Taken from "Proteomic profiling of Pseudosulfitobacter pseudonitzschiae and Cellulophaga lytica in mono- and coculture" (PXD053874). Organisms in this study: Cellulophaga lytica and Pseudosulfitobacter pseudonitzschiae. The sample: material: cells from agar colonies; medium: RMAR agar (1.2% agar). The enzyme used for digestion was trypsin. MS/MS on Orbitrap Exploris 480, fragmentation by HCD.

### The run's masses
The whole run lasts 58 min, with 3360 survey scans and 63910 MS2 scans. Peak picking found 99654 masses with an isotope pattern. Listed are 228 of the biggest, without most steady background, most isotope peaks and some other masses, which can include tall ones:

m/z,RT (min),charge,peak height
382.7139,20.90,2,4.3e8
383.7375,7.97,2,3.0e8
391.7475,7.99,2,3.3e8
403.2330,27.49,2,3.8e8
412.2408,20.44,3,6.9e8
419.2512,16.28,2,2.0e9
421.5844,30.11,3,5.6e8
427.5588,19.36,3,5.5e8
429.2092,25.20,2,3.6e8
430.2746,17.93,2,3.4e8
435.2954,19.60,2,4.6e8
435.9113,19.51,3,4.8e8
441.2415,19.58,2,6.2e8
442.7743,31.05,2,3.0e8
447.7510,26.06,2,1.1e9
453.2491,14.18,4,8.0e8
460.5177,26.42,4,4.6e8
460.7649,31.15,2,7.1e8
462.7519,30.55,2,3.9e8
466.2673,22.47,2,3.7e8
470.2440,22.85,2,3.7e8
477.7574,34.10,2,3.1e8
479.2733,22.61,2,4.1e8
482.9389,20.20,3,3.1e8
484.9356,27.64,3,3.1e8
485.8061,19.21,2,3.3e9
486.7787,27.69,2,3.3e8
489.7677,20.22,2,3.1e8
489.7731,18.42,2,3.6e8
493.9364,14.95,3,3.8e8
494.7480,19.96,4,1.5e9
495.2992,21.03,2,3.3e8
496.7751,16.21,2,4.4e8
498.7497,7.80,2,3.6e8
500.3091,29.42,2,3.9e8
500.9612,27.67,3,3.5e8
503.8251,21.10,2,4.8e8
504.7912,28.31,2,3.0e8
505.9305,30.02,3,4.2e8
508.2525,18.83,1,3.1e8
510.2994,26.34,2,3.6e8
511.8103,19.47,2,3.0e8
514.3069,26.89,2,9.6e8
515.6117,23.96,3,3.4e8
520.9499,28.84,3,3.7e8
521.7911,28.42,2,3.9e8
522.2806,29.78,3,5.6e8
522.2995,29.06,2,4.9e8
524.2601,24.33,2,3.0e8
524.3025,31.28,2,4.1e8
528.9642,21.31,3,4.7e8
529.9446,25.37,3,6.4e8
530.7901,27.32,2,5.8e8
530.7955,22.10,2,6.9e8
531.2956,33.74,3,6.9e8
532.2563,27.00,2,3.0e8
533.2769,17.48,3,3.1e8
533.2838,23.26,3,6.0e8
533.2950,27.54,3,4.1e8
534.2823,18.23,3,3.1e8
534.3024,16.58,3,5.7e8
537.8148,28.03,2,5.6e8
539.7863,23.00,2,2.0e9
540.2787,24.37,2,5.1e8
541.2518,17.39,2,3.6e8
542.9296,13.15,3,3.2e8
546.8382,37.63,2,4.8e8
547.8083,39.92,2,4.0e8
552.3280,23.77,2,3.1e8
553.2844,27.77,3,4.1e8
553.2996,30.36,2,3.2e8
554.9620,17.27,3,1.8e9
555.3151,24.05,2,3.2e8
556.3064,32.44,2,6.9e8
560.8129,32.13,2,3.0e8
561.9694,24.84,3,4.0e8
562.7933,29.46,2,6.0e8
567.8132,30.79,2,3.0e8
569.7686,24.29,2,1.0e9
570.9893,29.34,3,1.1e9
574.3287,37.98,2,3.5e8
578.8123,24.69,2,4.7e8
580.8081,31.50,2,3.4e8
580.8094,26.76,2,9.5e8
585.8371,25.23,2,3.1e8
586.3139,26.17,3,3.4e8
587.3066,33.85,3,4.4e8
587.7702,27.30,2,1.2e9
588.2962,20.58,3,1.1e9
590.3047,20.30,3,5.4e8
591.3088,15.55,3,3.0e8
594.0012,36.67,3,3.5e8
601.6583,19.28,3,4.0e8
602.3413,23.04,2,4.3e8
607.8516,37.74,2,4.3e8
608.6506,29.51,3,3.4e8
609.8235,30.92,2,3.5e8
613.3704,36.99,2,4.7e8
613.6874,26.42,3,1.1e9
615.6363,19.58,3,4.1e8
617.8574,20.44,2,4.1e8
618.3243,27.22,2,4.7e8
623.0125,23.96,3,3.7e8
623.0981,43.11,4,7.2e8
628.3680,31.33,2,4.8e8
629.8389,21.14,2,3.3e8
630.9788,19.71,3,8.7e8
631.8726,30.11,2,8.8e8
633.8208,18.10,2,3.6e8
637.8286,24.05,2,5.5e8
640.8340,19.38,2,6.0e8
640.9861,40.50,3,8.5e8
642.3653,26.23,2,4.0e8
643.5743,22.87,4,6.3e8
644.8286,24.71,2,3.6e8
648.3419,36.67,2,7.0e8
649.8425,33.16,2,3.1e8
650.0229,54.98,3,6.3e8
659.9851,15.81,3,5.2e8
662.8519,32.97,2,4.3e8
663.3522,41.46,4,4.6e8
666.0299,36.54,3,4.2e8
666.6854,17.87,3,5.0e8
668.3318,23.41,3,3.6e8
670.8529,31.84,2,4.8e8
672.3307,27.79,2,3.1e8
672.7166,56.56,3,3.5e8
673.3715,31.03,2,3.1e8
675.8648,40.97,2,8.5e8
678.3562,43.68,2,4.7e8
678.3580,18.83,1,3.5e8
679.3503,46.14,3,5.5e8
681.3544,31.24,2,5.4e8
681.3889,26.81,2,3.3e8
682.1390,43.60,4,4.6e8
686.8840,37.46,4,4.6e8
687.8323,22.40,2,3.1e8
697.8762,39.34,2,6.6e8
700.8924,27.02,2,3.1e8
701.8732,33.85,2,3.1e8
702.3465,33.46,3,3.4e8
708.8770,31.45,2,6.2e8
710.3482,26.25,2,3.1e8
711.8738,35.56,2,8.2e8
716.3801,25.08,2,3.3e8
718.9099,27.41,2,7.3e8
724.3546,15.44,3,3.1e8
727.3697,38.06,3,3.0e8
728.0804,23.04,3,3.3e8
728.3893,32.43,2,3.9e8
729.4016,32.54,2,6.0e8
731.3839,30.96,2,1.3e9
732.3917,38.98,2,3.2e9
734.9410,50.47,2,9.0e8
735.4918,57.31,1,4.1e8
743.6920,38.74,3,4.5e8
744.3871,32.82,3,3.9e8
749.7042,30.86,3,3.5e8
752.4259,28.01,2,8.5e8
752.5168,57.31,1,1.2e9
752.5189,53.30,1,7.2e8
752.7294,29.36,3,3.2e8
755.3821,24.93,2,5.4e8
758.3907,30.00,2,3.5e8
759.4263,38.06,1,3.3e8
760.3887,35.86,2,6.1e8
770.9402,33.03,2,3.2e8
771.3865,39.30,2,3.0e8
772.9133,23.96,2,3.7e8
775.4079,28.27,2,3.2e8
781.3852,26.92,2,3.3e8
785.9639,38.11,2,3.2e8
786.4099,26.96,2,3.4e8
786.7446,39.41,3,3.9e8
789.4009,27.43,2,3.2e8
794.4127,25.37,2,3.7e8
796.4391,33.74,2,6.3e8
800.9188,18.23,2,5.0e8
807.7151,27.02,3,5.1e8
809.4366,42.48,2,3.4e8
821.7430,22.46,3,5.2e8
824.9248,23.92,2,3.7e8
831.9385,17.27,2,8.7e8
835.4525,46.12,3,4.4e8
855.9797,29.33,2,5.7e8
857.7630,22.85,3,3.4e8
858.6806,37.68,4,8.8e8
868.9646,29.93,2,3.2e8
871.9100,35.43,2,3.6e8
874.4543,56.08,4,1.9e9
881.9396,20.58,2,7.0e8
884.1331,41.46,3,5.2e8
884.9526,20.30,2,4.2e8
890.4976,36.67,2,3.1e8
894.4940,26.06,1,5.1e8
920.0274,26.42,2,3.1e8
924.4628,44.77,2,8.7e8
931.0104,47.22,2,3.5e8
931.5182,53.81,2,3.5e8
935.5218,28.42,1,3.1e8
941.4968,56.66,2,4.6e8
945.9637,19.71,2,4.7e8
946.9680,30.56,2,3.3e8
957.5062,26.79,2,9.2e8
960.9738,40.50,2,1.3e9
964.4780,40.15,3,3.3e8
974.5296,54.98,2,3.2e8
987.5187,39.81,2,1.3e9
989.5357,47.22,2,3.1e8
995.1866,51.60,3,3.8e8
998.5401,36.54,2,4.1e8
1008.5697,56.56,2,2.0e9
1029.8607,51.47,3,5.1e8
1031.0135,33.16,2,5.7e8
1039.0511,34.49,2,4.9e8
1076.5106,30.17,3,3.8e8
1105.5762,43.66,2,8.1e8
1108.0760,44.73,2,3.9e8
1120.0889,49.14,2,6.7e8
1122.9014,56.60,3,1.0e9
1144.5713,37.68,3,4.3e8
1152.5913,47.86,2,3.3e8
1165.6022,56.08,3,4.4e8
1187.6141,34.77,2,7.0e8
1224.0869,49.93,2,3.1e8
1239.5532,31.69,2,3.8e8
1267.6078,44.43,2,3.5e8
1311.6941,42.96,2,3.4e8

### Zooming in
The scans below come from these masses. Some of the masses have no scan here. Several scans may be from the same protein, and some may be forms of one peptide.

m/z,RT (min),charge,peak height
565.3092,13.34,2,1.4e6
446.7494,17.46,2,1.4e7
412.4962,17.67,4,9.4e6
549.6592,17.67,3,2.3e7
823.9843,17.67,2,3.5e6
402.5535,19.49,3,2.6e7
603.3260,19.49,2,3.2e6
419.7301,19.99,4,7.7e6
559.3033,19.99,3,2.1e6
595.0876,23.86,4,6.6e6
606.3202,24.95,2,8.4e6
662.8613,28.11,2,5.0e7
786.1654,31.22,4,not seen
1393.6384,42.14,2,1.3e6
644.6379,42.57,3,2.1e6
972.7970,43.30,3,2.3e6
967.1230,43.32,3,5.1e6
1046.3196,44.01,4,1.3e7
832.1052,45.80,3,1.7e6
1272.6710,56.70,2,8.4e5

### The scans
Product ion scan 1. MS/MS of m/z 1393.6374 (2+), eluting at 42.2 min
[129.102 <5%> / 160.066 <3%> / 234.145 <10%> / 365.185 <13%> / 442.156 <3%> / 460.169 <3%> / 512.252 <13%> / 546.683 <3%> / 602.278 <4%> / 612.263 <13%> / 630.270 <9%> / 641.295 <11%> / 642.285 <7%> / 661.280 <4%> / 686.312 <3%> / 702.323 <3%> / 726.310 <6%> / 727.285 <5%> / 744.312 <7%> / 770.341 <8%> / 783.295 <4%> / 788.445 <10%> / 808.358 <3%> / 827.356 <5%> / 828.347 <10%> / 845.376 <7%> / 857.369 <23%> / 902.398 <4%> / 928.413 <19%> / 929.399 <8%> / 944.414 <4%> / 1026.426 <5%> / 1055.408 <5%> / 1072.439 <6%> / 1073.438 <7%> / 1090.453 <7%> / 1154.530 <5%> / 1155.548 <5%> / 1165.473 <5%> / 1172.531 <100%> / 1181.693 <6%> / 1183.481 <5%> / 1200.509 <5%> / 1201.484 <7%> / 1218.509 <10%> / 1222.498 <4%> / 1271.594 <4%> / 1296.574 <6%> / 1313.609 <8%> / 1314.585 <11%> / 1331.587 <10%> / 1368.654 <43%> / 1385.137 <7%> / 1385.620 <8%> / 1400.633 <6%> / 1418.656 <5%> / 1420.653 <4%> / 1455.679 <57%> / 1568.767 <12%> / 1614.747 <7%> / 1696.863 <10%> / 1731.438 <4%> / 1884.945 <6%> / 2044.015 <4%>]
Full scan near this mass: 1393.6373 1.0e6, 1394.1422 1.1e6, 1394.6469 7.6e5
Explained peaks: 234.145 [y2 +SK] | 365.185 [y3 +M] | 512.252 [y4 +F] | 641.295 [y5 +E] | 770.341 [y6 +E] | 857.369 [y7 +S] | 928.413 [y8 +A] | 1172.531 [y10 +PF] | 1271.594 [y11 +V] | 1368.654 [y12 +P] | 1455.679 [y13 +S] | 1568.767 [y14 +I] | 460.169 [b5] | 630.270 [b7 +GL] | 744.312 [b8 +N] | 845.376 [b9 +T] | 902.398 [b10 +G] | 1090.453 [b12 +GM] | 1218.509 [b14 +GA] | 1331.587 [b15 +I] | 1614.747 [b18 +SPV] | 129.102 [y1-18] | 1154.530 [y10-18] | 1155.548 [y23-17^2] | 442.156 [b5-18] | 612.263 [b7-18] | 726.310 [b8-18] | 727.285 [b8-17] | 827.356 [b9-18] | 828.347 [b9-17] | 1072.439 [b12-18] | 1073.438 [b12-17] | 1200.509 [b14-18] | 1201.484 [b14-17] | 1314.585 [b15-17] | 1400.633 [b16-18] | 602.278 [a7] | 1385.137 [p-17^2] | 661.280 [PFASEE internal]
Suggested sequence: GEGDTGLNTGGMGAISPVPFASEEFMSK
Confidence in the match: high
Other candidates: n/a

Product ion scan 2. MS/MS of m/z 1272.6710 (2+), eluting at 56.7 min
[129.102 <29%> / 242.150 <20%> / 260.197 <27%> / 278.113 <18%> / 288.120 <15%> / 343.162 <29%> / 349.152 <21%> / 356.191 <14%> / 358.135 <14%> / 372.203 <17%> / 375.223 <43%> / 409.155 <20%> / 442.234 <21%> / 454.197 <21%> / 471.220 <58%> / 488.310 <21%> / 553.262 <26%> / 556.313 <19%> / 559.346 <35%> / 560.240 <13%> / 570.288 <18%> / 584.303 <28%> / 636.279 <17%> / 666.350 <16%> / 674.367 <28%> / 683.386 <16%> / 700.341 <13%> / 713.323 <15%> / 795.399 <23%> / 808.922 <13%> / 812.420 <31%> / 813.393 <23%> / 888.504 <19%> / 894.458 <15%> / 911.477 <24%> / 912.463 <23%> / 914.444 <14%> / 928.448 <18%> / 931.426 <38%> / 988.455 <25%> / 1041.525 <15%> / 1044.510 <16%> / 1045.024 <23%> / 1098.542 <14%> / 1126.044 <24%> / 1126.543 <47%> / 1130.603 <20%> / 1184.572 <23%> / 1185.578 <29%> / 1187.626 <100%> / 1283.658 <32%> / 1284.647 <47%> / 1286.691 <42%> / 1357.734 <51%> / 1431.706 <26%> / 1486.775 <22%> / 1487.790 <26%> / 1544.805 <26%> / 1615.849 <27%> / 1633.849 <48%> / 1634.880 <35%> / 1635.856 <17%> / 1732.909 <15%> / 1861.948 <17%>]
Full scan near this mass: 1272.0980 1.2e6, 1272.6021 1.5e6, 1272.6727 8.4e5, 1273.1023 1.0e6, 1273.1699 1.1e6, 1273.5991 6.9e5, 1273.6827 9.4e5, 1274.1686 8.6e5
Explained peaks: 260.197 [y2 +IK] | 375.223 [y3 +D] | 488.310 [y4 +I] | 559.346 [y5 +A] | 674.367 [y6 +D] | 888.504 [y8 +TL] | 1130.603 [y10 +NQ] | 1187.626 [y11 +G] | 1286.691 [y12 +V] | 1357.734 [y13 +A] | 1486.775 [y14 +E] | 1633.849 [y15 +F] | 1732.909 [y16 +V] | 1861.948 [y17 +E] | 242.150 [b2 +LQ] | 356.191 [b3 +N] | 471.220 [b4 +D] | 584.303 [b5 +L] | 812.420 [b7 +VE] | 911.477 [b8 +V] | 129.102 [y1-18] | 454.197 [b4-17] | 666.350 [b6-17] | 894.458 [b8-17] | 1041.525 [b9-17] | 343.162 [NDL internal] | 358.135 [QND internal] | 1487.790 [y14 iso1]
Suggested sequence: LQNDLVEVFEAVGNQTLDAIDIK
Confidence in the match: high
Other candidates: n/a

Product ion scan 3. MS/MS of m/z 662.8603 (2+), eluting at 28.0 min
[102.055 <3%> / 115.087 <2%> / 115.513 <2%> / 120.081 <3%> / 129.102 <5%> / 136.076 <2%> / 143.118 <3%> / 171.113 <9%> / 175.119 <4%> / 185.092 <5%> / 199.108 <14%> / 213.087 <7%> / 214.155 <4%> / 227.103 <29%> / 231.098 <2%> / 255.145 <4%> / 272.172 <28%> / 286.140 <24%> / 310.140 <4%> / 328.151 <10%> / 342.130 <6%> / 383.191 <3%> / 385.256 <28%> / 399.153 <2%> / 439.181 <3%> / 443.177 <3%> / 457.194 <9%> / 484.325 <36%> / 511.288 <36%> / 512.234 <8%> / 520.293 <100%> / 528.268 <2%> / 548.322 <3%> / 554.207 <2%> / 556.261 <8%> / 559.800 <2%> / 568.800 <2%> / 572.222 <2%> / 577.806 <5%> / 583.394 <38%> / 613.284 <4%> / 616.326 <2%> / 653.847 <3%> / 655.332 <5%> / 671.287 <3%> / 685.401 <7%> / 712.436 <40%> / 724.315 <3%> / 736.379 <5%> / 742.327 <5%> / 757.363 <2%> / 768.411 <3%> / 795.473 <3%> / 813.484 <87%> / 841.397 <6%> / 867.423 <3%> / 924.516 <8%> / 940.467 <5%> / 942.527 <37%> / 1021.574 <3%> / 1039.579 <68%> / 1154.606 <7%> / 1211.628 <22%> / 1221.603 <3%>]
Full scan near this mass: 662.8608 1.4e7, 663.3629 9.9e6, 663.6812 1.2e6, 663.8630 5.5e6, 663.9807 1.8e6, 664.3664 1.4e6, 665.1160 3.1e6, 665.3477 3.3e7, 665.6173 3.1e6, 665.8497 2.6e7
Explained peaks: 175.119 [y1 +R] | 272.172 [y2 +P] | 385.256 [y3 +L] | 484.325 [y4 +V] | 583.394 [y5 +V] | 712.436 [y6 +E] | 813.484 [y7 +T] | 942.527 [y8 +E] | 1039.579 [y9 +P] | 520.293 [y9^2] | 1154.606 [y10 +D] | 577.806 [y10^2] | 1211.628 [y11 +G] | 171.113 [b2 +LG] | 286.140 [b3 +D] | 383.191 [b4 +P] | 512.234 [b5 +E] | 613.284 [b6 +T] | 742.327 [b7 +E] | 841.397 [b8 +V] | 940.467 [b9 +V] | 255.145 [y2-17] | 795.473 [y7-18] | 924.516 [y8-18] | 1021.574 [y9-18] | 511.288 [y9-18^2] | 568.800 [y10-18^2] | 724.315 [b7-18] | 143.118 [a2] | 185.092 [DP-28 internal] | 199.108 [PE-28 internal] | 213.087 [DP internal] | 227.103 [PE internal] | 231.098 [ET internal] | 310.140 [PET-18 internal] | 328.151 [PET internal] | 342.130 [DPE internal] | 399.153 [GDPE internal] | 443.177 [DPET internal] | 457.194 [PETE internal] | 556.261 [PETEV internal] | 655.332 [PETEVV internal] | 102.055 [imm E]
Suggested sequence: LGDPETEVVLPR
Confidence in the match: high
Other candidates: n/a

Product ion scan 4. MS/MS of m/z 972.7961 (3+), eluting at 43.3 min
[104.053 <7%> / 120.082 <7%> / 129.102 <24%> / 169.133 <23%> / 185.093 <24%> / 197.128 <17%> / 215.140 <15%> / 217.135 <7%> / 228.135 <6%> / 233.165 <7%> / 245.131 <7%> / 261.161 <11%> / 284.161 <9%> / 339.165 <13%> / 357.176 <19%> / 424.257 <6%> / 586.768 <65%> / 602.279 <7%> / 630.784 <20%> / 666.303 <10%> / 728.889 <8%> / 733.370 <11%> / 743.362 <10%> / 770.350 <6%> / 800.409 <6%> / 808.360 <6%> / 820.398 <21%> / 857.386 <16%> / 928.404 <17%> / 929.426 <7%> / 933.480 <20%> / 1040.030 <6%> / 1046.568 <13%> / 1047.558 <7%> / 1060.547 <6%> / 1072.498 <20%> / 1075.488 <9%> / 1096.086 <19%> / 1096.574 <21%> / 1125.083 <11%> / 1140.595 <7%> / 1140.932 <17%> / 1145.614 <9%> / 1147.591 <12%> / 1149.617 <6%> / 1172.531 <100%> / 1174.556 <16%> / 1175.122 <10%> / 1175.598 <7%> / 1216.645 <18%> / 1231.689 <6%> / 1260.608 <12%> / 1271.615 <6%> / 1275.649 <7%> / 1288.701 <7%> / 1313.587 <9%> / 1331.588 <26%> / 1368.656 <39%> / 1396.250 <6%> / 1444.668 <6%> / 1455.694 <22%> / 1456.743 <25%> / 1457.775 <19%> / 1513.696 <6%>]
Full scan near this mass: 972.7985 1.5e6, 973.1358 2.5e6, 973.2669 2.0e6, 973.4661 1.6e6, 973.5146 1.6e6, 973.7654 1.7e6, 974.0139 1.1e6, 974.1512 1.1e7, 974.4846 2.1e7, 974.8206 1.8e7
Explained peaks: 770.350 [y6] | 928.404 [y8 +AS] | 1075.488 [y9 +F] | 1172.531 [y10 +P] | 586.768 [y10^2] | 1271.615 [y11 +V] | 1368.656 [y12 +P] | 1455.694 [y13 +S] | 820.398 [y15^2 +AI] | 357.176 [b4] | 743.362 [b8] | 857.386 [b9 +N] | 1072.498 [b12 +TGG] | 129.102 [y1-18] | 339.165 [b4-18] | 284.161 [SPV internal] | 104.053 [imm M] | 120.082 [imm F]
Suggested sequence: IGEGDTGLNTGGM(+15.99)GAISPVPFASEEFMSK as its M+1 isotope
Confidence in the match: fairly high
Other candidates: n/a

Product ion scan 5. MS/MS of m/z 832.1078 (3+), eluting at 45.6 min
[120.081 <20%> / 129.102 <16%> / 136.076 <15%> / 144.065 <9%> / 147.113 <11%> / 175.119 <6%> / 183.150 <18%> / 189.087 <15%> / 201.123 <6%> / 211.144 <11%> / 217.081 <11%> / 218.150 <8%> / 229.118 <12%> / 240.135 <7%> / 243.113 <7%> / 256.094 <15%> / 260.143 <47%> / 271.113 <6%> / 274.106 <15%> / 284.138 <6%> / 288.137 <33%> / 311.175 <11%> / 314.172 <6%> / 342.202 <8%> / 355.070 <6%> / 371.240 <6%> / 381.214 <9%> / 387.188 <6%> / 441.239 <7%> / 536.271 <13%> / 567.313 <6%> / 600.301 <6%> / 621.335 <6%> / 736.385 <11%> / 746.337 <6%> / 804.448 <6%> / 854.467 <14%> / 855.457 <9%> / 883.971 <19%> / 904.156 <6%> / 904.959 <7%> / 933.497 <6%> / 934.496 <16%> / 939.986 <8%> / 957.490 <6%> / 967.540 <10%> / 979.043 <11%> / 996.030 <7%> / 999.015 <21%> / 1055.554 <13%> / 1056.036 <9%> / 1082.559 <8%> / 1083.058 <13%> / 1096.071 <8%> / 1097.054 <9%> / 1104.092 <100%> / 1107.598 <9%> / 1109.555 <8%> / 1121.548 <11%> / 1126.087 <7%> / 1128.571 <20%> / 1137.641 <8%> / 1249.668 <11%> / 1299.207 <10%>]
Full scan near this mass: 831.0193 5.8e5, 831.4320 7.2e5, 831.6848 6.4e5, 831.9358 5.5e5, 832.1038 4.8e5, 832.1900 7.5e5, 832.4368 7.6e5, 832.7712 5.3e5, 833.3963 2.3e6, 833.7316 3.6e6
Explained peaks: no assignments
Suggested sequence: none found

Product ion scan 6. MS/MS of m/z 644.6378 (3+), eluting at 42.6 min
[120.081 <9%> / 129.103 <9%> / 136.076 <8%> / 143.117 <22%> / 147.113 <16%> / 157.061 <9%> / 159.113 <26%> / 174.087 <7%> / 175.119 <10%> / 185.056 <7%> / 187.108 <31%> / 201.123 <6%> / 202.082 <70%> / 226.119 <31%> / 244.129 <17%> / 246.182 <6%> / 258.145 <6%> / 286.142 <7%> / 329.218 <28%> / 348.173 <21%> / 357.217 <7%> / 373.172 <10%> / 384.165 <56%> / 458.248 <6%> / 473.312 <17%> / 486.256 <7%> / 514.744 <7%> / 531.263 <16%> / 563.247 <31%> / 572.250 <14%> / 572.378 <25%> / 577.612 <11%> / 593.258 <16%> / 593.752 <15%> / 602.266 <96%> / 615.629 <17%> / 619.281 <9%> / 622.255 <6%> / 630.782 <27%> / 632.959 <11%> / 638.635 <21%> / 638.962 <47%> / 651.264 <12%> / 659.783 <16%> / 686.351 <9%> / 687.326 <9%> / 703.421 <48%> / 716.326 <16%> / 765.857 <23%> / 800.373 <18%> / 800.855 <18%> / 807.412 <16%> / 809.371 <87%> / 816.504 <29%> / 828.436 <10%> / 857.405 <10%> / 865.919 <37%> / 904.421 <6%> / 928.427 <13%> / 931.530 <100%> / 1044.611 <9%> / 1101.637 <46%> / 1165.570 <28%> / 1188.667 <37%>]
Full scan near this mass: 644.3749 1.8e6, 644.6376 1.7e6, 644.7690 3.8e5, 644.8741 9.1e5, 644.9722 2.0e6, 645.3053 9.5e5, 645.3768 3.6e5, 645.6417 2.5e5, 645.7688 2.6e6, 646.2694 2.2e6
Explained peaks: no assignments
Suggested sequence: unidentified

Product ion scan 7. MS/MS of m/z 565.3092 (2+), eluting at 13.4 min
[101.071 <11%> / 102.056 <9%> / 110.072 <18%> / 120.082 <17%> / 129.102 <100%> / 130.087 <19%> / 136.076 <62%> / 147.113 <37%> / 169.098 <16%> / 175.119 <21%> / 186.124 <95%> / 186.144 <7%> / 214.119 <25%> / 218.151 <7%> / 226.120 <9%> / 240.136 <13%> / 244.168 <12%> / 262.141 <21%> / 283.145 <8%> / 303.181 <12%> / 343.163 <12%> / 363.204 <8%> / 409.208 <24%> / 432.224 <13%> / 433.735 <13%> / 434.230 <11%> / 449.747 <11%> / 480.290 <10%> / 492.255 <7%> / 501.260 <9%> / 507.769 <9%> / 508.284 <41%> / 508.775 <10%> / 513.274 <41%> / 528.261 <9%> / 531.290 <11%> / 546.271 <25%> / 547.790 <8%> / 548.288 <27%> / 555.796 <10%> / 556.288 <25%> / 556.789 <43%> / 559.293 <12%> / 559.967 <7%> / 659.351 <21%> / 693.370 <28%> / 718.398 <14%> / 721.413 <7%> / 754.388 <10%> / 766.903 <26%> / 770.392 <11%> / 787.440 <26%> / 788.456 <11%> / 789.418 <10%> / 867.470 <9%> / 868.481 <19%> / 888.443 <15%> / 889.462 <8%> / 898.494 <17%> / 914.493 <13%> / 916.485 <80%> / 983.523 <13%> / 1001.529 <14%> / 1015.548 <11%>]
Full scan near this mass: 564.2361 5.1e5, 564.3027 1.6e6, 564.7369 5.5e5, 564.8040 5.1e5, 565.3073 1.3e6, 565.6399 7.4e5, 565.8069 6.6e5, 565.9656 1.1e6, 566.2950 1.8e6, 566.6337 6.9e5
Explained peaks: 147.113 [y1 +K] | 262.141 [y2 +D] | 409.208 [y3 +F] | 546.271 [y4 +H] | 659.351 [y5 +L] | 787.440 [y6 +K] | 916.485 [y7 +E] | 1015.548 [y8 +V] | 508.284 [y8^2] | 214.119 [b2 +NV] | 343.163 [b3 +E] | 721.413 [b6 +KLH] | 868.481 [b7 +F] | 492.255 [b8^2 +D] | 129.102 [y1-18] | 130.087 [y1-17] | 528.261 [y4-18] | 898.494 [y7-18] | 449.747 [y7-18^2] | 186.124 [a2] | 556.288 [p-18^2] | 556.789 [p-17^2] | 102.056 [imm E] | 110.072 [imm H] | 120.082 [imm F]
Suggested sequence: NVEKLHFDK
Confidence in the match: fairly high
Other candidates: n/a

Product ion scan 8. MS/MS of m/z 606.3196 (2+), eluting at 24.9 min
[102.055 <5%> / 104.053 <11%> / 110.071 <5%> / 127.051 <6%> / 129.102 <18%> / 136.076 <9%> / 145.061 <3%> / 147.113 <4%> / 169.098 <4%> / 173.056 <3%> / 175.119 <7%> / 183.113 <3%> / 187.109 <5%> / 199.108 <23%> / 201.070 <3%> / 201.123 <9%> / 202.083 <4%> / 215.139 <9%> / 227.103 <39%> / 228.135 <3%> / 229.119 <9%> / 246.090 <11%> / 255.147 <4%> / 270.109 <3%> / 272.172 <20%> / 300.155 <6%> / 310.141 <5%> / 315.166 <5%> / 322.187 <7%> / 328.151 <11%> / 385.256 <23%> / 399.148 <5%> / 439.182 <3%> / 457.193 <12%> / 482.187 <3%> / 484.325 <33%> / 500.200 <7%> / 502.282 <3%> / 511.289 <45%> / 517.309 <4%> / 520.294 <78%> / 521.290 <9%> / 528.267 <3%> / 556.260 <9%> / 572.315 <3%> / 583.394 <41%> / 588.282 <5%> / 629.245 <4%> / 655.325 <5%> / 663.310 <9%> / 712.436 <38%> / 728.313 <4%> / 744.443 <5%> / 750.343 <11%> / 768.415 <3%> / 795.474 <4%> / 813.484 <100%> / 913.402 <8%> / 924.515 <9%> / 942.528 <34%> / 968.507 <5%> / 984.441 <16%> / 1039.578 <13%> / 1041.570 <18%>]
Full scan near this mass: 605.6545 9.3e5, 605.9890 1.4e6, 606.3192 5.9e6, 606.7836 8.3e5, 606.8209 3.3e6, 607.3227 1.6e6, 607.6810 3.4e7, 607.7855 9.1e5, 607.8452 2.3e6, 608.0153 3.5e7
Against scan 3, the neutral mass is about 113.08 Da lighter. The peaks in common include scan 3's y3, y4, y5, y6, y7, y8, y9 and y9^2. Shifted by that mass: scan 3's b3 to 173.056 (b2 here), b4 to 270.109 (b3 here), b5 to 399.148 (b4 here), b6 to 500.200 (b5 here), b7 to 629.245 (b6 here).
Explained peaks: 175.119 [y1 +R] | 272.172 [y2 +P] | 385.256 [y3 +L] | 484.325 [y4 +V] | 583.394 [y5 +V] | 712.436 [y6 +E] | 813.484 [y7 +T] | 942.528 [y8 +E] | 1039.578 [y9 +P] | 520.294 [y9^2] | 173.056 [b2 +GD] | 270.109 [b3 +P] | 399.148 [b4 +E] | 500.200 [b5 +T] | 629.245 [b6 +E] | 728.313 [b7 +V] | 255.147 [y2-17] | 795.474 [y7-18] | 924.515 [y8-18] | 511.289 [y9-18^2] | 482.187 [b5-18] | 145.061 [a2] | 199.108 [PE-28 internal] | 201.123 [EV-28 internal] | 227.103 [PE internal] | 229.119 [EV internal] | 310.141 [PET-18 internal] | 328.151 [PET internal] | 457.193 [PETE internal] | 556.260 [PETEV internal] | 102.055 [imm E]
Suggested sequence: GDPETEVVLPR
Confidence in the match: high
Other candidates: n/a

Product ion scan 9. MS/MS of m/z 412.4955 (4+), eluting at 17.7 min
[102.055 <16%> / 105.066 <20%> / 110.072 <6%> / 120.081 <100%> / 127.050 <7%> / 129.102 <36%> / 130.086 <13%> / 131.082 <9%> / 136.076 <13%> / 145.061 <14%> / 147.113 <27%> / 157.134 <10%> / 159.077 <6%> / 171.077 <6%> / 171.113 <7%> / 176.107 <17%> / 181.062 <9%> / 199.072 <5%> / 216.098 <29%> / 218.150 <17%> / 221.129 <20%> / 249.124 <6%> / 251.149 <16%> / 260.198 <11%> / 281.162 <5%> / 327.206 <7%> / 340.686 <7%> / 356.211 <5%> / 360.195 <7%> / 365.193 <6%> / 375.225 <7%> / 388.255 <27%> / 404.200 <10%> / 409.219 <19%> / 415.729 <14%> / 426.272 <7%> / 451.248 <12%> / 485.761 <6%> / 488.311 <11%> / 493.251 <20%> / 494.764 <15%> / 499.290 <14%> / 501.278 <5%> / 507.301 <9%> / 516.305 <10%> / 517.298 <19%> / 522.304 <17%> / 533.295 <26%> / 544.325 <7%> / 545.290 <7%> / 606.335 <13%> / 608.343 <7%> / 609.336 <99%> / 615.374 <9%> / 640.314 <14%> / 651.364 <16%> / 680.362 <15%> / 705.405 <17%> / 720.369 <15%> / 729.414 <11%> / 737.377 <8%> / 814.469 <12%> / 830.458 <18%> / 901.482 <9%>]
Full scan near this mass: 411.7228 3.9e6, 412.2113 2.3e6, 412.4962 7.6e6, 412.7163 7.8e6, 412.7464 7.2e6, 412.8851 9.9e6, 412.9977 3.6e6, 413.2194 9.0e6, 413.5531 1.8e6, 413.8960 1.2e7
Explained peaks: 147.113 [y1 +K] | 218.150 [y2 +A] | 388.255 [y4 +GL] | 517.298 [y5 +E] | 814.469 [y8 +PTV] | 251.149 [b2 +IH] | 365.193 [b3 +N] | 493.251 [b4 +Q] | 606.335 [b5 +I] | 705.405 [b6 +V] | 516.305 [b9^2 +KPT] | 129.102 [y1-18] | 130.086 [y1-17] | 499.290 [y5-18] | 507.301 [b9-18^2] | 327.206 [KPT internal] | 426.272 [VKPT internal] | 102.055 [imm E] | 110.072 [imm H]
Suggested sequence: IHNQIVKPTVEGLAK
Confidence in the match: high
Other candidates: n/a

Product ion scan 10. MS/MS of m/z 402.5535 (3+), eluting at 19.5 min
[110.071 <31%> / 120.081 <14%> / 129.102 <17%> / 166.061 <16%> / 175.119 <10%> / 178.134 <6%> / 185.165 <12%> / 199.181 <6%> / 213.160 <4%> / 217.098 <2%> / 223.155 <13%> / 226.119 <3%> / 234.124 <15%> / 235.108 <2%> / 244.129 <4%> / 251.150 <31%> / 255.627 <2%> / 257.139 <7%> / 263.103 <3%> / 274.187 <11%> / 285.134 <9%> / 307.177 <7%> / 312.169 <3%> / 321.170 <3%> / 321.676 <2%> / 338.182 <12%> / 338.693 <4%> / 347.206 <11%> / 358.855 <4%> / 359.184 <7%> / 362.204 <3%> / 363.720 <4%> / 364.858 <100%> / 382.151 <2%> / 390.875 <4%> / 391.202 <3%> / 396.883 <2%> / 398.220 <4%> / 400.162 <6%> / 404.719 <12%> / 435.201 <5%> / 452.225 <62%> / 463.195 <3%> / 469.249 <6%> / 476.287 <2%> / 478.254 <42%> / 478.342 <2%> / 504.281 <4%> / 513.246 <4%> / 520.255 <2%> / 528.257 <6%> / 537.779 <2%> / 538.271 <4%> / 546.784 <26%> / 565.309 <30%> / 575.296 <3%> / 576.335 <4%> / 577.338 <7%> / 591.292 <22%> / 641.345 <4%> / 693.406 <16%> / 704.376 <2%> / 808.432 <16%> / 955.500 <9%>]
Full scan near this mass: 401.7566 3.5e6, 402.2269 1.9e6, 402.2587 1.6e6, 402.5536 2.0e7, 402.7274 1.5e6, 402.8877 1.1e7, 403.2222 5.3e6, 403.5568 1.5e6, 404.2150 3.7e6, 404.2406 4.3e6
Explained peaks: 175.119 [y1 +R] | 338.182 [y2 +Y] | 452.225 [y3 +N] | 565.309 [y4 +I] | 693.406 [y5 +K] | 347.206 [y5^2] | 808.432 [y6 +D] | 404.719 [y6^2] | 955.500 [y7 +F] | 478.254 [y7^2] | 546.784 [y8^2 +H] | 364.858 [y8^3] | 251.150 [b2 +LH] | 398.220 [b3 +F] | 513.246 [b4 +D] | 641.345 [b5 +K] | 435.201 [y3-17] | 338.693 [y5-17^2] | 469.249 [y7-18^2] | 537.779 [y8-18^2] | 538.271 [y8-17^2] | 312.169 [b5-18^2] | 223.155 [a2] | 235.108 [FD-28 internal] | 244.129 [DK internal] | 257.139 [HF-28 internal] | 263.103 [FD internal] | 285.134 [HF internal] | 400.162 [HFD internal] | 504.281 [FDKI internal] | 528.257 [HFDK internal] | 110.071 [imm H] | 120.081 [imm F]
Suggested sequence: LHFDKINYR
Confidence in the match: high
Other candidates: n/a

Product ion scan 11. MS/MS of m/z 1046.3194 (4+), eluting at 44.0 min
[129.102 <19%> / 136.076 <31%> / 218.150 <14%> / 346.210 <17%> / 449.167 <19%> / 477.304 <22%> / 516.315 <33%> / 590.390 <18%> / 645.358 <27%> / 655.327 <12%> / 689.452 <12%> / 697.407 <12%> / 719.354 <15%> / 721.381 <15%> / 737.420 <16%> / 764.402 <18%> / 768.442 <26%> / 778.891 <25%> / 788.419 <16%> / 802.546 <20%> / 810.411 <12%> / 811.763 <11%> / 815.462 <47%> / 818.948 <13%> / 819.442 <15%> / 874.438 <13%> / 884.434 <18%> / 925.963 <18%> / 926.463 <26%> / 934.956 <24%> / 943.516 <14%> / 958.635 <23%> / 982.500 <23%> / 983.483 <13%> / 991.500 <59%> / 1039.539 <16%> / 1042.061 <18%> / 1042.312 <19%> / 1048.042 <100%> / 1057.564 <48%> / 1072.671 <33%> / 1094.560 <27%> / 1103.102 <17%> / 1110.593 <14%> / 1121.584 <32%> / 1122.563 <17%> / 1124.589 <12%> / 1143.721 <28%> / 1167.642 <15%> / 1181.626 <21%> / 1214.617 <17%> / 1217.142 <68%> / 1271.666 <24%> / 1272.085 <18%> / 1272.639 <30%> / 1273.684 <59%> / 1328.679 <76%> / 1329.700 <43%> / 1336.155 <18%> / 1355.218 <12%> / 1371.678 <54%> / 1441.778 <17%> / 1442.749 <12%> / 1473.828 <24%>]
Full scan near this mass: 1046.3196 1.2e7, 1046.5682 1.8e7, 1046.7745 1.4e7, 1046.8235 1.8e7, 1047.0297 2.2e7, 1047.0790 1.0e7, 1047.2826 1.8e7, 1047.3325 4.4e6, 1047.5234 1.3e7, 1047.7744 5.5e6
Explained peaks: no assignments
Suggested sequence: unknown

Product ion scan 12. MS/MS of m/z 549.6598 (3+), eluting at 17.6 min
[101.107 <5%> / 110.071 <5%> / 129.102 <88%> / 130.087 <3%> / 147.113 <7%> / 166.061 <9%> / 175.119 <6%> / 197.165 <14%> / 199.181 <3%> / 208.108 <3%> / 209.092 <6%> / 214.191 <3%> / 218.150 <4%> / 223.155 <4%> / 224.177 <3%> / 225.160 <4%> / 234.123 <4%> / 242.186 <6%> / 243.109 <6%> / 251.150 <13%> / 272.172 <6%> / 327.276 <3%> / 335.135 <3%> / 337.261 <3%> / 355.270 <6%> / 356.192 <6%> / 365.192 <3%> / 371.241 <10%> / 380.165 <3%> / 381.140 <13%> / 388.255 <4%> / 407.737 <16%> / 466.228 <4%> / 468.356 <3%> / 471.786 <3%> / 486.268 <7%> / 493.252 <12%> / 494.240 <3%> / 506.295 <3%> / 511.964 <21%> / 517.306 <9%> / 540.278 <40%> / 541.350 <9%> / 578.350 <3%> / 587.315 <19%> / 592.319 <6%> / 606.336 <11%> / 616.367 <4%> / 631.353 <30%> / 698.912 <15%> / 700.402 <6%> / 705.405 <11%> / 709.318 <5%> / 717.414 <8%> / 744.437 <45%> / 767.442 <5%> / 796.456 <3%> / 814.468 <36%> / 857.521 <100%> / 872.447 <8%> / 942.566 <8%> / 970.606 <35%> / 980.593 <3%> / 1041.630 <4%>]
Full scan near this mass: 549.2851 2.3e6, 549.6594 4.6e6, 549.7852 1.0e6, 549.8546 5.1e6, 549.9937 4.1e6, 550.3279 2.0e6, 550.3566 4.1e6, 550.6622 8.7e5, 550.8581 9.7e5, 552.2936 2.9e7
Same neutral mass as scan 9, in a different charge state and at about the same time. Shared peaks include that scan's b3, b4, b5, b6, y1, y2, y4 and y8.
Explained peaks: 147.113 [y1 +K] | 218.150 [y2 +A] | 388.255 [y4 +GL] | 616.367 [y6 +VE] | 717.414 [y7 +T] | 814.468 [y8 +P] | 407.737 [y8^2] | 942.566 [y9 +K] | 471.786 [y9^2] | 1041.630 [y10 +V] | 698.912 [y13^2 +NQI] | 767.442 [y14^2 +H] | 511.964 [y14^3] | 251.150 [b2 +IH] | 365.192 [b3 +N] | 493.252 [b4 +Q] | 606.336 [b5 +I] | 705.405 [b6 +V] | 129.102 [y1-18] | 130.087 [y1-17] | 796.456 [y8-18] | 223.155 [a2] | 356.192 [NQI internal] | 380.165 [HNQ internal] | 101.107 [imm K] | 110.071 [imm H]
Suggested sequence: IHNQIVKPTVEGLAK
Confidence in the match: high
Other candidates: n/a
Likely interfering peptide: KIIINTIQR, 2+, precursor 549.85. Ions: 175.119 [y1] | 242.186 [b2] | 355.270 [b3] | 468.356 [b4] | 517.306 [y4] | 631.353 [y5] | 744.437 [y6] | 857.521 [y7] | 970.606 [y8]

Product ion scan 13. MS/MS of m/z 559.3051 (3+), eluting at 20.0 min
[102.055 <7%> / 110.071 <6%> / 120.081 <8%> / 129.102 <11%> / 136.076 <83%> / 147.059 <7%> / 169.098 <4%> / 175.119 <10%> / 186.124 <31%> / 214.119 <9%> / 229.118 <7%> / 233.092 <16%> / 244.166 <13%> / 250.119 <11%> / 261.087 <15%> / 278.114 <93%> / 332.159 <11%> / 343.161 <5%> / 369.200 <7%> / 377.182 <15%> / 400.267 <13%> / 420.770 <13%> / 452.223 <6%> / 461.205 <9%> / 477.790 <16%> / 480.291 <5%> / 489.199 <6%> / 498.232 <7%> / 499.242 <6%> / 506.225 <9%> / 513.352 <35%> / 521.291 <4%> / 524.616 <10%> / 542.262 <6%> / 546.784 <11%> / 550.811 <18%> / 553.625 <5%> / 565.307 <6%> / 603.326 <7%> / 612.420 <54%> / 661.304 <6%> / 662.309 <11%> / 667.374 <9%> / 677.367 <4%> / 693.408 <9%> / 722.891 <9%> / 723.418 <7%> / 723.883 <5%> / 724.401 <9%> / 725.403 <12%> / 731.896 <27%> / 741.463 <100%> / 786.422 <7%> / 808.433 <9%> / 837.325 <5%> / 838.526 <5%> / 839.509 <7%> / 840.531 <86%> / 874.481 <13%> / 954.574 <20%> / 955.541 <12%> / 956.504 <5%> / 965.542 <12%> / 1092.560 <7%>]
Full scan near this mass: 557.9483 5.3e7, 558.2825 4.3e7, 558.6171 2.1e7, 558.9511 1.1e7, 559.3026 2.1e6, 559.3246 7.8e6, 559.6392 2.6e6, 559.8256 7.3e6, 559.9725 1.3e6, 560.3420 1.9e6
Against scan 10, the neutral mass is about 470.25 Da heavier. The peaks in common include that scan's y1, y3, y4, y5, y6 and y8^2.
Explained peaks: 175.119 [y1 +R] | 452.223 [y3 +NY] | 565.307 [y4 +I] | 693.408 [y5 +K] | 808.433 [y6 +D] | 1092.560 [y8 +HF] | 546.784 [y8^2] | 603.326 [y9^2 +L] | 667.374 [y10^2 +K] | 731.896 [y11^2 +E] | 521.291 [y12^3 +V] | 214.119 [b2 +NV] | 343.161 [b3 +E] | 722.891 [y11-18^2] | 186.124 [a2] | 553.625 [p-17^3] | 102.055 [imm E] | 110.071 [imm H] | 120.081 [imm F] | 136.076 [imm Y]
Suggested sequence: NVEKLHFDKINYR
Confidence in the match: high
Other candidates: n/a
Likely interfering peptide: YNVEVLRPK, 2+, precursor 559.32. Ions: 244.166 [y2] | 278.114 [b2] | 377.182 [b3] | 400.267 [y3] | 506.225 [b4] | 513.352 [y4] | 612.420 [y5] | 741.463 [y6] | 840.531 [y7] | 874.481 [b7] | 954.574 [y8]

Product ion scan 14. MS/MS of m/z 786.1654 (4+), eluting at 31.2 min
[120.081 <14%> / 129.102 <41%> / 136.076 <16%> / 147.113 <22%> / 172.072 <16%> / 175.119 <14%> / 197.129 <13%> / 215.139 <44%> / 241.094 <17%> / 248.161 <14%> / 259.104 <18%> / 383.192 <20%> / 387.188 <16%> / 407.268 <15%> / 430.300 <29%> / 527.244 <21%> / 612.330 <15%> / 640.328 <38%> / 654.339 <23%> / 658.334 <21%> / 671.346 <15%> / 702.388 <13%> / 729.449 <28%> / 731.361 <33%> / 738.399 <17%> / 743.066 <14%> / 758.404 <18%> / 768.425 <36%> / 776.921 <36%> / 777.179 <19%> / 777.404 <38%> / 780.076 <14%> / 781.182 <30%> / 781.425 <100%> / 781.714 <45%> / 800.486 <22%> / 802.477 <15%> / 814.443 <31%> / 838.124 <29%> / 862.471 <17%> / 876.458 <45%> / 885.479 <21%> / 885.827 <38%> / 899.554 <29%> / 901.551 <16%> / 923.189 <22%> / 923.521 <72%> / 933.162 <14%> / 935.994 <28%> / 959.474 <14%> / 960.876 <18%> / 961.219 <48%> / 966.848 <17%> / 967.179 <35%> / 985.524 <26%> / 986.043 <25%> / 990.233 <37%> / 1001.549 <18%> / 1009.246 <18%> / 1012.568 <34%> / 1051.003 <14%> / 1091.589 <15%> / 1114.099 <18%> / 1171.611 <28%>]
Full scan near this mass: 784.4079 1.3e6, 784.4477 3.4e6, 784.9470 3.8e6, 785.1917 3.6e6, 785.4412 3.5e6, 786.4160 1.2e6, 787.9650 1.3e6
Explained peaks: 175.119 [y1 +R] | 702.388 [y7] | 1001.549 [y10 +GNK] | 758.404 [y15^2] | 862.471 [y17^2 +HA] | 935.994 [y18^2 +F] | 985.524 [y19^2 +V] | 1114.099 [y22^2 +GSI] | 743.066 [y22^3] | 1171.611 [y23^2 +D] | 781.425 [y23^3] | 814.443 [y24^3 +V] | 838.124 [y25^3 +A] | 876.458 [y26^3 +D] | 933.162 [y28^3 +GL] | 966.848 [y29^3 +T] | 383.192 [b4-18] | 215.139 [a2] | 387.188 [TGLD internal] | 120.081 [imm F] | 967.179 [y29^3 iso1]
Suggested sequence: EITGLDAVDGSIVFHAGTKLDGNKVVTNGGR as its M+1 isotope
Confidence in the match: fairly high
Other candidates: n/a

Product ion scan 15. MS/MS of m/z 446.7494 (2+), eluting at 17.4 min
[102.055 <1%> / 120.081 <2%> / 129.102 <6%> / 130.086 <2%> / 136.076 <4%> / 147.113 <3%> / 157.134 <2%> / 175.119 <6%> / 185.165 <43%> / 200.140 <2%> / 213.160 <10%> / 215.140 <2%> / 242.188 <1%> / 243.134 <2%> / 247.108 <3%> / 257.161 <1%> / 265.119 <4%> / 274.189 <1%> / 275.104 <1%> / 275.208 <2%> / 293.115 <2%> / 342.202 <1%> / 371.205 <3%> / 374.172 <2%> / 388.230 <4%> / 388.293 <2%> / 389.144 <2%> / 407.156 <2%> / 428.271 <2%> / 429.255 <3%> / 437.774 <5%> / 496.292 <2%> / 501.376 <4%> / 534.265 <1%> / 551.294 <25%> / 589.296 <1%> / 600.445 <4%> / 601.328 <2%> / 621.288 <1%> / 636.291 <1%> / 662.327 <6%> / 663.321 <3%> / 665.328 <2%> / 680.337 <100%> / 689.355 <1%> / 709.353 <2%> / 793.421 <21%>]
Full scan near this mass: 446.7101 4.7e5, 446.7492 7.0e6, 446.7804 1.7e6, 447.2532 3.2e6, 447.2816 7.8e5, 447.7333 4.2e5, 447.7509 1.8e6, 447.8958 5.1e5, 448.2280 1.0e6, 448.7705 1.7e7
Explained peaks: 175.119 [y1 +R] | 274.189 [y2 +V] | 388.230 [y3 +N] | 551.294 [y4 +Y] | 680.337 [y5 +E] | 793.421 [y6 +I] | 213.160 [b2 +VI] | 342.202 [b3 +E] | 257.161 [y2-17] | 371.205 [y3-17] | 534.265 [y4-17] | 662.327 [y5-18] | 185.165 [a2] | 215.140 [IE-28 internal] | 243.134 [IE internal] | 265.119 [EY-28 internal] | 275.104 [EY-18 internal] | 293.115 [EY internal] | 389.144 [EYN-18 internal] | 407.156 [EYN internal] | 102.055 [imm E] | 136.076 [imm Y]
Suggested sequence: VIEYNVR
Confidence in the match: high
Other candidates: n/a

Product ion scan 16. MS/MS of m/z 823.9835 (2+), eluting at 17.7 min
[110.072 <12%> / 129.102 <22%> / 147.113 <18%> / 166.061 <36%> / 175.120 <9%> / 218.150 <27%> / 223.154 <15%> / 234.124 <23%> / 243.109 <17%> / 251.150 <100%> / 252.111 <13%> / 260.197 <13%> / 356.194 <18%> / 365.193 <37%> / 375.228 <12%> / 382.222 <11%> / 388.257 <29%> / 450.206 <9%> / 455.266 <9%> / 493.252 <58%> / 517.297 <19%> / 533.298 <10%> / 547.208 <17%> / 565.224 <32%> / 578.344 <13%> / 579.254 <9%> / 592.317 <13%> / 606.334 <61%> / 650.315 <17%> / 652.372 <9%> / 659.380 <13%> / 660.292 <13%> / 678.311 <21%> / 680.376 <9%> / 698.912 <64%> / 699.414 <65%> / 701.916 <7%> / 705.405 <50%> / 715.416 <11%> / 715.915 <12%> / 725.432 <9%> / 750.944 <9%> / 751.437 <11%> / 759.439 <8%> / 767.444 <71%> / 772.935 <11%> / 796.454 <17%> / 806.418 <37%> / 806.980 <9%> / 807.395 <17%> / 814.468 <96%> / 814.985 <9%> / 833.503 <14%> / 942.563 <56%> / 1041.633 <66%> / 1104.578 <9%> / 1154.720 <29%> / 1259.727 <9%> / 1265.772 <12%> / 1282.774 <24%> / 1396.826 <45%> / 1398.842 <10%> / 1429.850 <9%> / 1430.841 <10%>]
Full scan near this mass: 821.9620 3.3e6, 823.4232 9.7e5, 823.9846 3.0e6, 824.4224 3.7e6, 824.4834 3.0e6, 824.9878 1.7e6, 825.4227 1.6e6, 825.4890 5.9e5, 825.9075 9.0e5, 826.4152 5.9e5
The same neutral mass as scan 9, in a different charge state and at about the same time. Recurring here: that scan's b4, b5, b6, y1, y2, y4, y5 and y8.
Explained peaks: 147.113 [y1 +K] | 218.150 [y2 +A] | 388.257 [y4 +GL] | 517.297 [y5 +E] | 814.468 [y8 +PTV] | 942.563 [y9 +K] | 1041.633 [y10 +V] | 1154.720 [y11 +I] | 1282.774 [y12 +Q] | 1396.826 [y13 +N] | 698.912 [y13^2] | 767.444 [y14^2 +H] | 251.150 [b2 +IH] | 365.193 [b3 +N] | 493.252 [b4 +Q] | 606.334 [b5 +I] | 705.405 [b6 +V] | 833.503 [b7 +K] | 715.416 [b13^2] | 129.102 [y1-18] | 796.454 [y8-18] | 223.154 [a2] | 578.344 [a5] | 814.985 [p-18^2] | 243.109 [NQ internal] | 252.111 [HN internal] | 356.194 [NQI internal] | 110.072 [imm H] | 699.414 [y13^2 iso1] | 715.915 [b13^2 iso1]
Suggested sequence: IHNQIVKPTVEGLAK
Confidence in the match: high
Other candidates: n/a

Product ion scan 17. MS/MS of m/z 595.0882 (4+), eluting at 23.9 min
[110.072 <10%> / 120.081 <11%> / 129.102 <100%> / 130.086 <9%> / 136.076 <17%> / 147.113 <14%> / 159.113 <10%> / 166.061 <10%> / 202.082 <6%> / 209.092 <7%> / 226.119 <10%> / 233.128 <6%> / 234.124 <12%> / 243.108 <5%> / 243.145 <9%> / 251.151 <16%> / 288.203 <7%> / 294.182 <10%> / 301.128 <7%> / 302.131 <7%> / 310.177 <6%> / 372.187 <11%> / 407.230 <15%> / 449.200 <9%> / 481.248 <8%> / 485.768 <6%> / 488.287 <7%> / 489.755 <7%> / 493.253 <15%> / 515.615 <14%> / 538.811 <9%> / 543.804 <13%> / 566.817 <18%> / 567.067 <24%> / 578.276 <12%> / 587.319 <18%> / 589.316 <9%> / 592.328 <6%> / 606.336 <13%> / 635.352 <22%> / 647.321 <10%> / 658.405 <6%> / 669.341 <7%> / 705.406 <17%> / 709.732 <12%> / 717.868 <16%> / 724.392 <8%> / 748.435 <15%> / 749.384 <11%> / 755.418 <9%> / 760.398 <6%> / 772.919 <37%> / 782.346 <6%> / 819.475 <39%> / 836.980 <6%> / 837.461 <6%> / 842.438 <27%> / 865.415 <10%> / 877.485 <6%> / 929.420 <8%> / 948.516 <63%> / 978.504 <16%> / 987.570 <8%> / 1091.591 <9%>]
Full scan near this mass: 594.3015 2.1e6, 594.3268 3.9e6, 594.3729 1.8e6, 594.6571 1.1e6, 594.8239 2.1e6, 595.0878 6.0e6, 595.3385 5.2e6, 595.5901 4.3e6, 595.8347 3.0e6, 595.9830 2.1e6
Compared with scan 12, this peptide measures about 730.37 Da heavier. The peaks in common include scan 12's b2, b4, b5, b6 and y1. Shifted by that mass, divided by the ion's charge: that scan's y2 to 948.516 (y8 here), y8^2 to 772.919 (y14^2 here), y14^3 to 755.418 (y20^3 here).
Explained peaks: 147.113 [y1 +K] | 310.177 [y2 +Y] | 407.230 [y3 +P] | 749.384 [y6 +DNL] | 877.485 [y7 +K] | 948.516 [y8 +A] | 724.392 [y13^2] | 772.919 [y14^2 +P] | 515.615 [y14^3] | 709.732 [y19^3] | 755.418 [y20^3 +H] | 566.817 [y20^4] | 251.151 [b2 +IH] | 493.253 [b4 +NQ] | 606.336 [b5 +I] | 705.406 [b6 +V] | 129.102 [y1-18] | 130.086 [y1-17] | 589.316 [b5-17] | 110.072 [imm H] | 136.076 [imm Y] | 567.067 [y20^4 iso1]
Suggested sequence: IHNQIVKPTVEGLAKDNLPYK
Confidence in the match: high
Other candidates: n/a
Likely interfering peptide: NKEAIFAIER, 2+, precursor 595.83. Ions: 243.145 [b2] | 372.187 [b3] | 488.287 [y4] | 635.352 [y5] | 748.435 [y6] | 819.475 [y7]

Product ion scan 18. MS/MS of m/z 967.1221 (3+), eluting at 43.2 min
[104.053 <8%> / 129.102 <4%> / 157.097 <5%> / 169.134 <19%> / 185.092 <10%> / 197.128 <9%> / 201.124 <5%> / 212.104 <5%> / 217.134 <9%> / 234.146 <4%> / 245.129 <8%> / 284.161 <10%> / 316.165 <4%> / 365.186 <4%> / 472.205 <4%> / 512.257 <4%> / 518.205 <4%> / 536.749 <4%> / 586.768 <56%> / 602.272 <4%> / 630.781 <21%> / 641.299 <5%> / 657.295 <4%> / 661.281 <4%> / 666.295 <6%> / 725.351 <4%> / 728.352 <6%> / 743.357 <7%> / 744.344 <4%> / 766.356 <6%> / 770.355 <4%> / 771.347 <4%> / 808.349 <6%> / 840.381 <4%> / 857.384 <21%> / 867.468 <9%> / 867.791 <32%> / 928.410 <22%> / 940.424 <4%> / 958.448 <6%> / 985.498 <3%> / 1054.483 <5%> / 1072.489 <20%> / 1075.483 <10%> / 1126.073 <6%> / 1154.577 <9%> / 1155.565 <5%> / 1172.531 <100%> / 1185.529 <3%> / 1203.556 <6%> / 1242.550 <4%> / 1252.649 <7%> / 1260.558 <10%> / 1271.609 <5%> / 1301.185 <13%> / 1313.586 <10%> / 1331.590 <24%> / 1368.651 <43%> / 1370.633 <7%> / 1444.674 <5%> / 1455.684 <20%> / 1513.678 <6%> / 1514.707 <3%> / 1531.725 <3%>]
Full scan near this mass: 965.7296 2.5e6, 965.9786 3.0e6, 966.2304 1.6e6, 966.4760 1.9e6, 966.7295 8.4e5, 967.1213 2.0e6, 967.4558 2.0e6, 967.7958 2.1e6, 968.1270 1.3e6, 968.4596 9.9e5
Compared with scan 1, the neutral mass is about 113.08 Da heavier. The peaks in common include that scan's y3, y4, y5, y8, y10, y11, y12 and y13. Moved by the same mass: scan 1's b7 to 743.357 (b8 here), b9 to 958.448 (b10 here), b14 to 1331.590 (b15 here), b15 to 1444.674 (b16 here).
Explained peaks: 234.146 [y2 +SK] | 365.186 [y3 +M] | 512.257 [y4 +F] | 641.299 [y5 +E] | 928.410 [y8 +ASE] | 1075.483 [y9 +F] | 1172.531 [y10 +P] | 586.768 [y10^2] | 1271.609 [y11 +V] | 1368.651 [y12 +P] | 1455.684 [y13 +S] | 728.352 [y13^2] | 472.205 [b5] | 743.357 [b8 +TGL] | 958.448 [b10 +NT] | 1072.489 [b12 +GG] | 1260.558 [b14 +MG] | 1331.590 [b15 +A] | 1444.674 [b16 +I] | 1531.725 [b17 +S] | 129.102 [y1-18] | 725.351 [b8-18] | 840.381 [b9-17] | 1054.483 [b12-18] | 1185.529 [b13-18] | 1242.550 [b14-18] | 1313.586 [b15-18] | 1513.678 [b17-18] | 157.097 [SP-28 internal] | 169.134 [PV-28 internal] | 185.092 [SP internal] | 197.128 [PV internal] | 201.124 [IS internal] | 217.134 [PF-28 internal] | 245.129 [PF internal] | 284.161 [SPV internal] | 316.165 [PFA internal] | 661.281 [PFASEE internal] | 104.053 [imm M]
Suggested sequence: IGEGDTGLNTGGMGAISPVPFASEEFMSK
Confidence in the match: high
Other candidates: n/a

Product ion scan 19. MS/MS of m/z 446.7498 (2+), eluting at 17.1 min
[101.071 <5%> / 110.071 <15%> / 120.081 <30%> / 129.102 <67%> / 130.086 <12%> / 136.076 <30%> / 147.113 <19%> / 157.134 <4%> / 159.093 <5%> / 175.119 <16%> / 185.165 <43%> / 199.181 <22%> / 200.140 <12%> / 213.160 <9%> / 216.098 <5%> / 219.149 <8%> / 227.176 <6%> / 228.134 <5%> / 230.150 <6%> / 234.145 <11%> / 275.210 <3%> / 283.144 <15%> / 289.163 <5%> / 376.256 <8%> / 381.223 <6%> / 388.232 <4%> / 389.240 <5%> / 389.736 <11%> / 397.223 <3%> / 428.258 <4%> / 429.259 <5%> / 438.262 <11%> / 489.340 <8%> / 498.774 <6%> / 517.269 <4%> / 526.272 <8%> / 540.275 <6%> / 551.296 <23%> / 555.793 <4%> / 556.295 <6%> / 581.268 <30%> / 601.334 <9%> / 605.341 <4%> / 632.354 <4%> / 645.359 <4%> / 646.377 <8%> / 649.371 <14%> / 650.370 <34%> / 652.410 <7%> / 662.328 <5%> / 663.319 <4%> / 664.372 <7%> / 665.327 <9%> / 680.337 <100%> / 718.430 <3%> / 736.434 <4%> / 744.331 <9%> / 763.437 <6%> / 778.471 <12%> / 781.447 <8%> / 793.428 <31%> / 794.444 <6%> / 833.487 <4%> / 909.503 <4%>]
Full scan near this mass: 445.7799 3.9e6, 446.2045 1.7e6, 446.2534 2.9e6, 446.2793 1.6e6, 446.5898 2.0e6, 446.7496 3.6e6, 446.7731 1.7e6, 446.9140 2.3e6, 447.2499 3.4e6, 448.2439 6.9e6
The same precursor as scan 15 and at about the same time. Recurring here: scan 15's b2, y1, y3, y4, y5 and y6.
Explained peaks: 175.119 [y1 +R] | 388.232 [y3 +NV] | 551.296 [y4 +Y] | 680.337 [y5 +E] | 793.428 [y6 +I] | 213.160 [b2 +VI] | 662.328 [y5-18] | 663.319 [y5-17] | 185.165 [a2] | 136.076 [imm Y]
Suggested sequence: VIEYNVR
Confidence in the match: fairly high
Other candidates: n/a

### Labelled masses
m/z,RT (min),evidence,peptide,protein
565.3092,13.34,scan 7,NVEKLHFDK,purD
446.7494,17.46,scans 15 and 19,VIEYNVR,purD
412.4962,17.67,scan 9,IHNQIVKPTVEGLAK,purD
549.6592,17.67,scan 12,IHNQIVKPTVEGLAK,purD
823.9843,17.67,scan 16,IHNQIVKPTVEGLAK,purD
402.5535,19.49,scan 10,LHFDKINYR,purD
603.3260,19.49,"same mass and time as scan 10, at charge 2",LHFDKINYR,purD
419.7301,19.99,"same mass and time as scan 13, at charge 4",NVEKLHFDKINYR,purD
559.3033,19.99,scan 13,NVEKLHFDKINYR,purD
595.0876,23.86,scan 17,IHNQIVKPTVEGLAKDNLPYK,purD
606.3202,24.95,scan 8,GDPETEVVLPR,purD
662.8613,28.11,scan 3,LGDPETEVVLPR,purD
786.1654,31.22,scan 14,EITGLDAVDGSIVFHAGTKLDGNKVVTNGGR as its M+1 isotope,purD
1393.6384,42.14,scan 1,GEGDTGLNTGGMGAISPVPFASEEFMSK,purD
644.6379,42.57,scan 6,no label,-
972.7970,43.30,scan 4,IGEGDTGLNTGGM(+15.99)GAISPVPFASEEFMSK as its M+1 isotope,purD
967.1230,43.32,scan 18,IGEGDTGLNTGGMGAISPVPFASEEFMSK,purD
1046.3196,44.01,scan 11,no label,-
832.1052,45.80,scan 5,no label,-
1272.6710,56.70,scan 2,LQNDLVEVFEAVGNQTLDAIDIK,purD

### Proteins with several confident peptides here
- Scans 1, 2, 3, 4, 7, 8, 9, 10, 12, 13, 14, 15, 16, 17, 18 and 19: 12 peptides of Phosphoribosylamine--glycine ligase (purD, F0RHE9). These scans cover residues 222-271, 287-328, 353-383 and 404-416 of its 423 residues.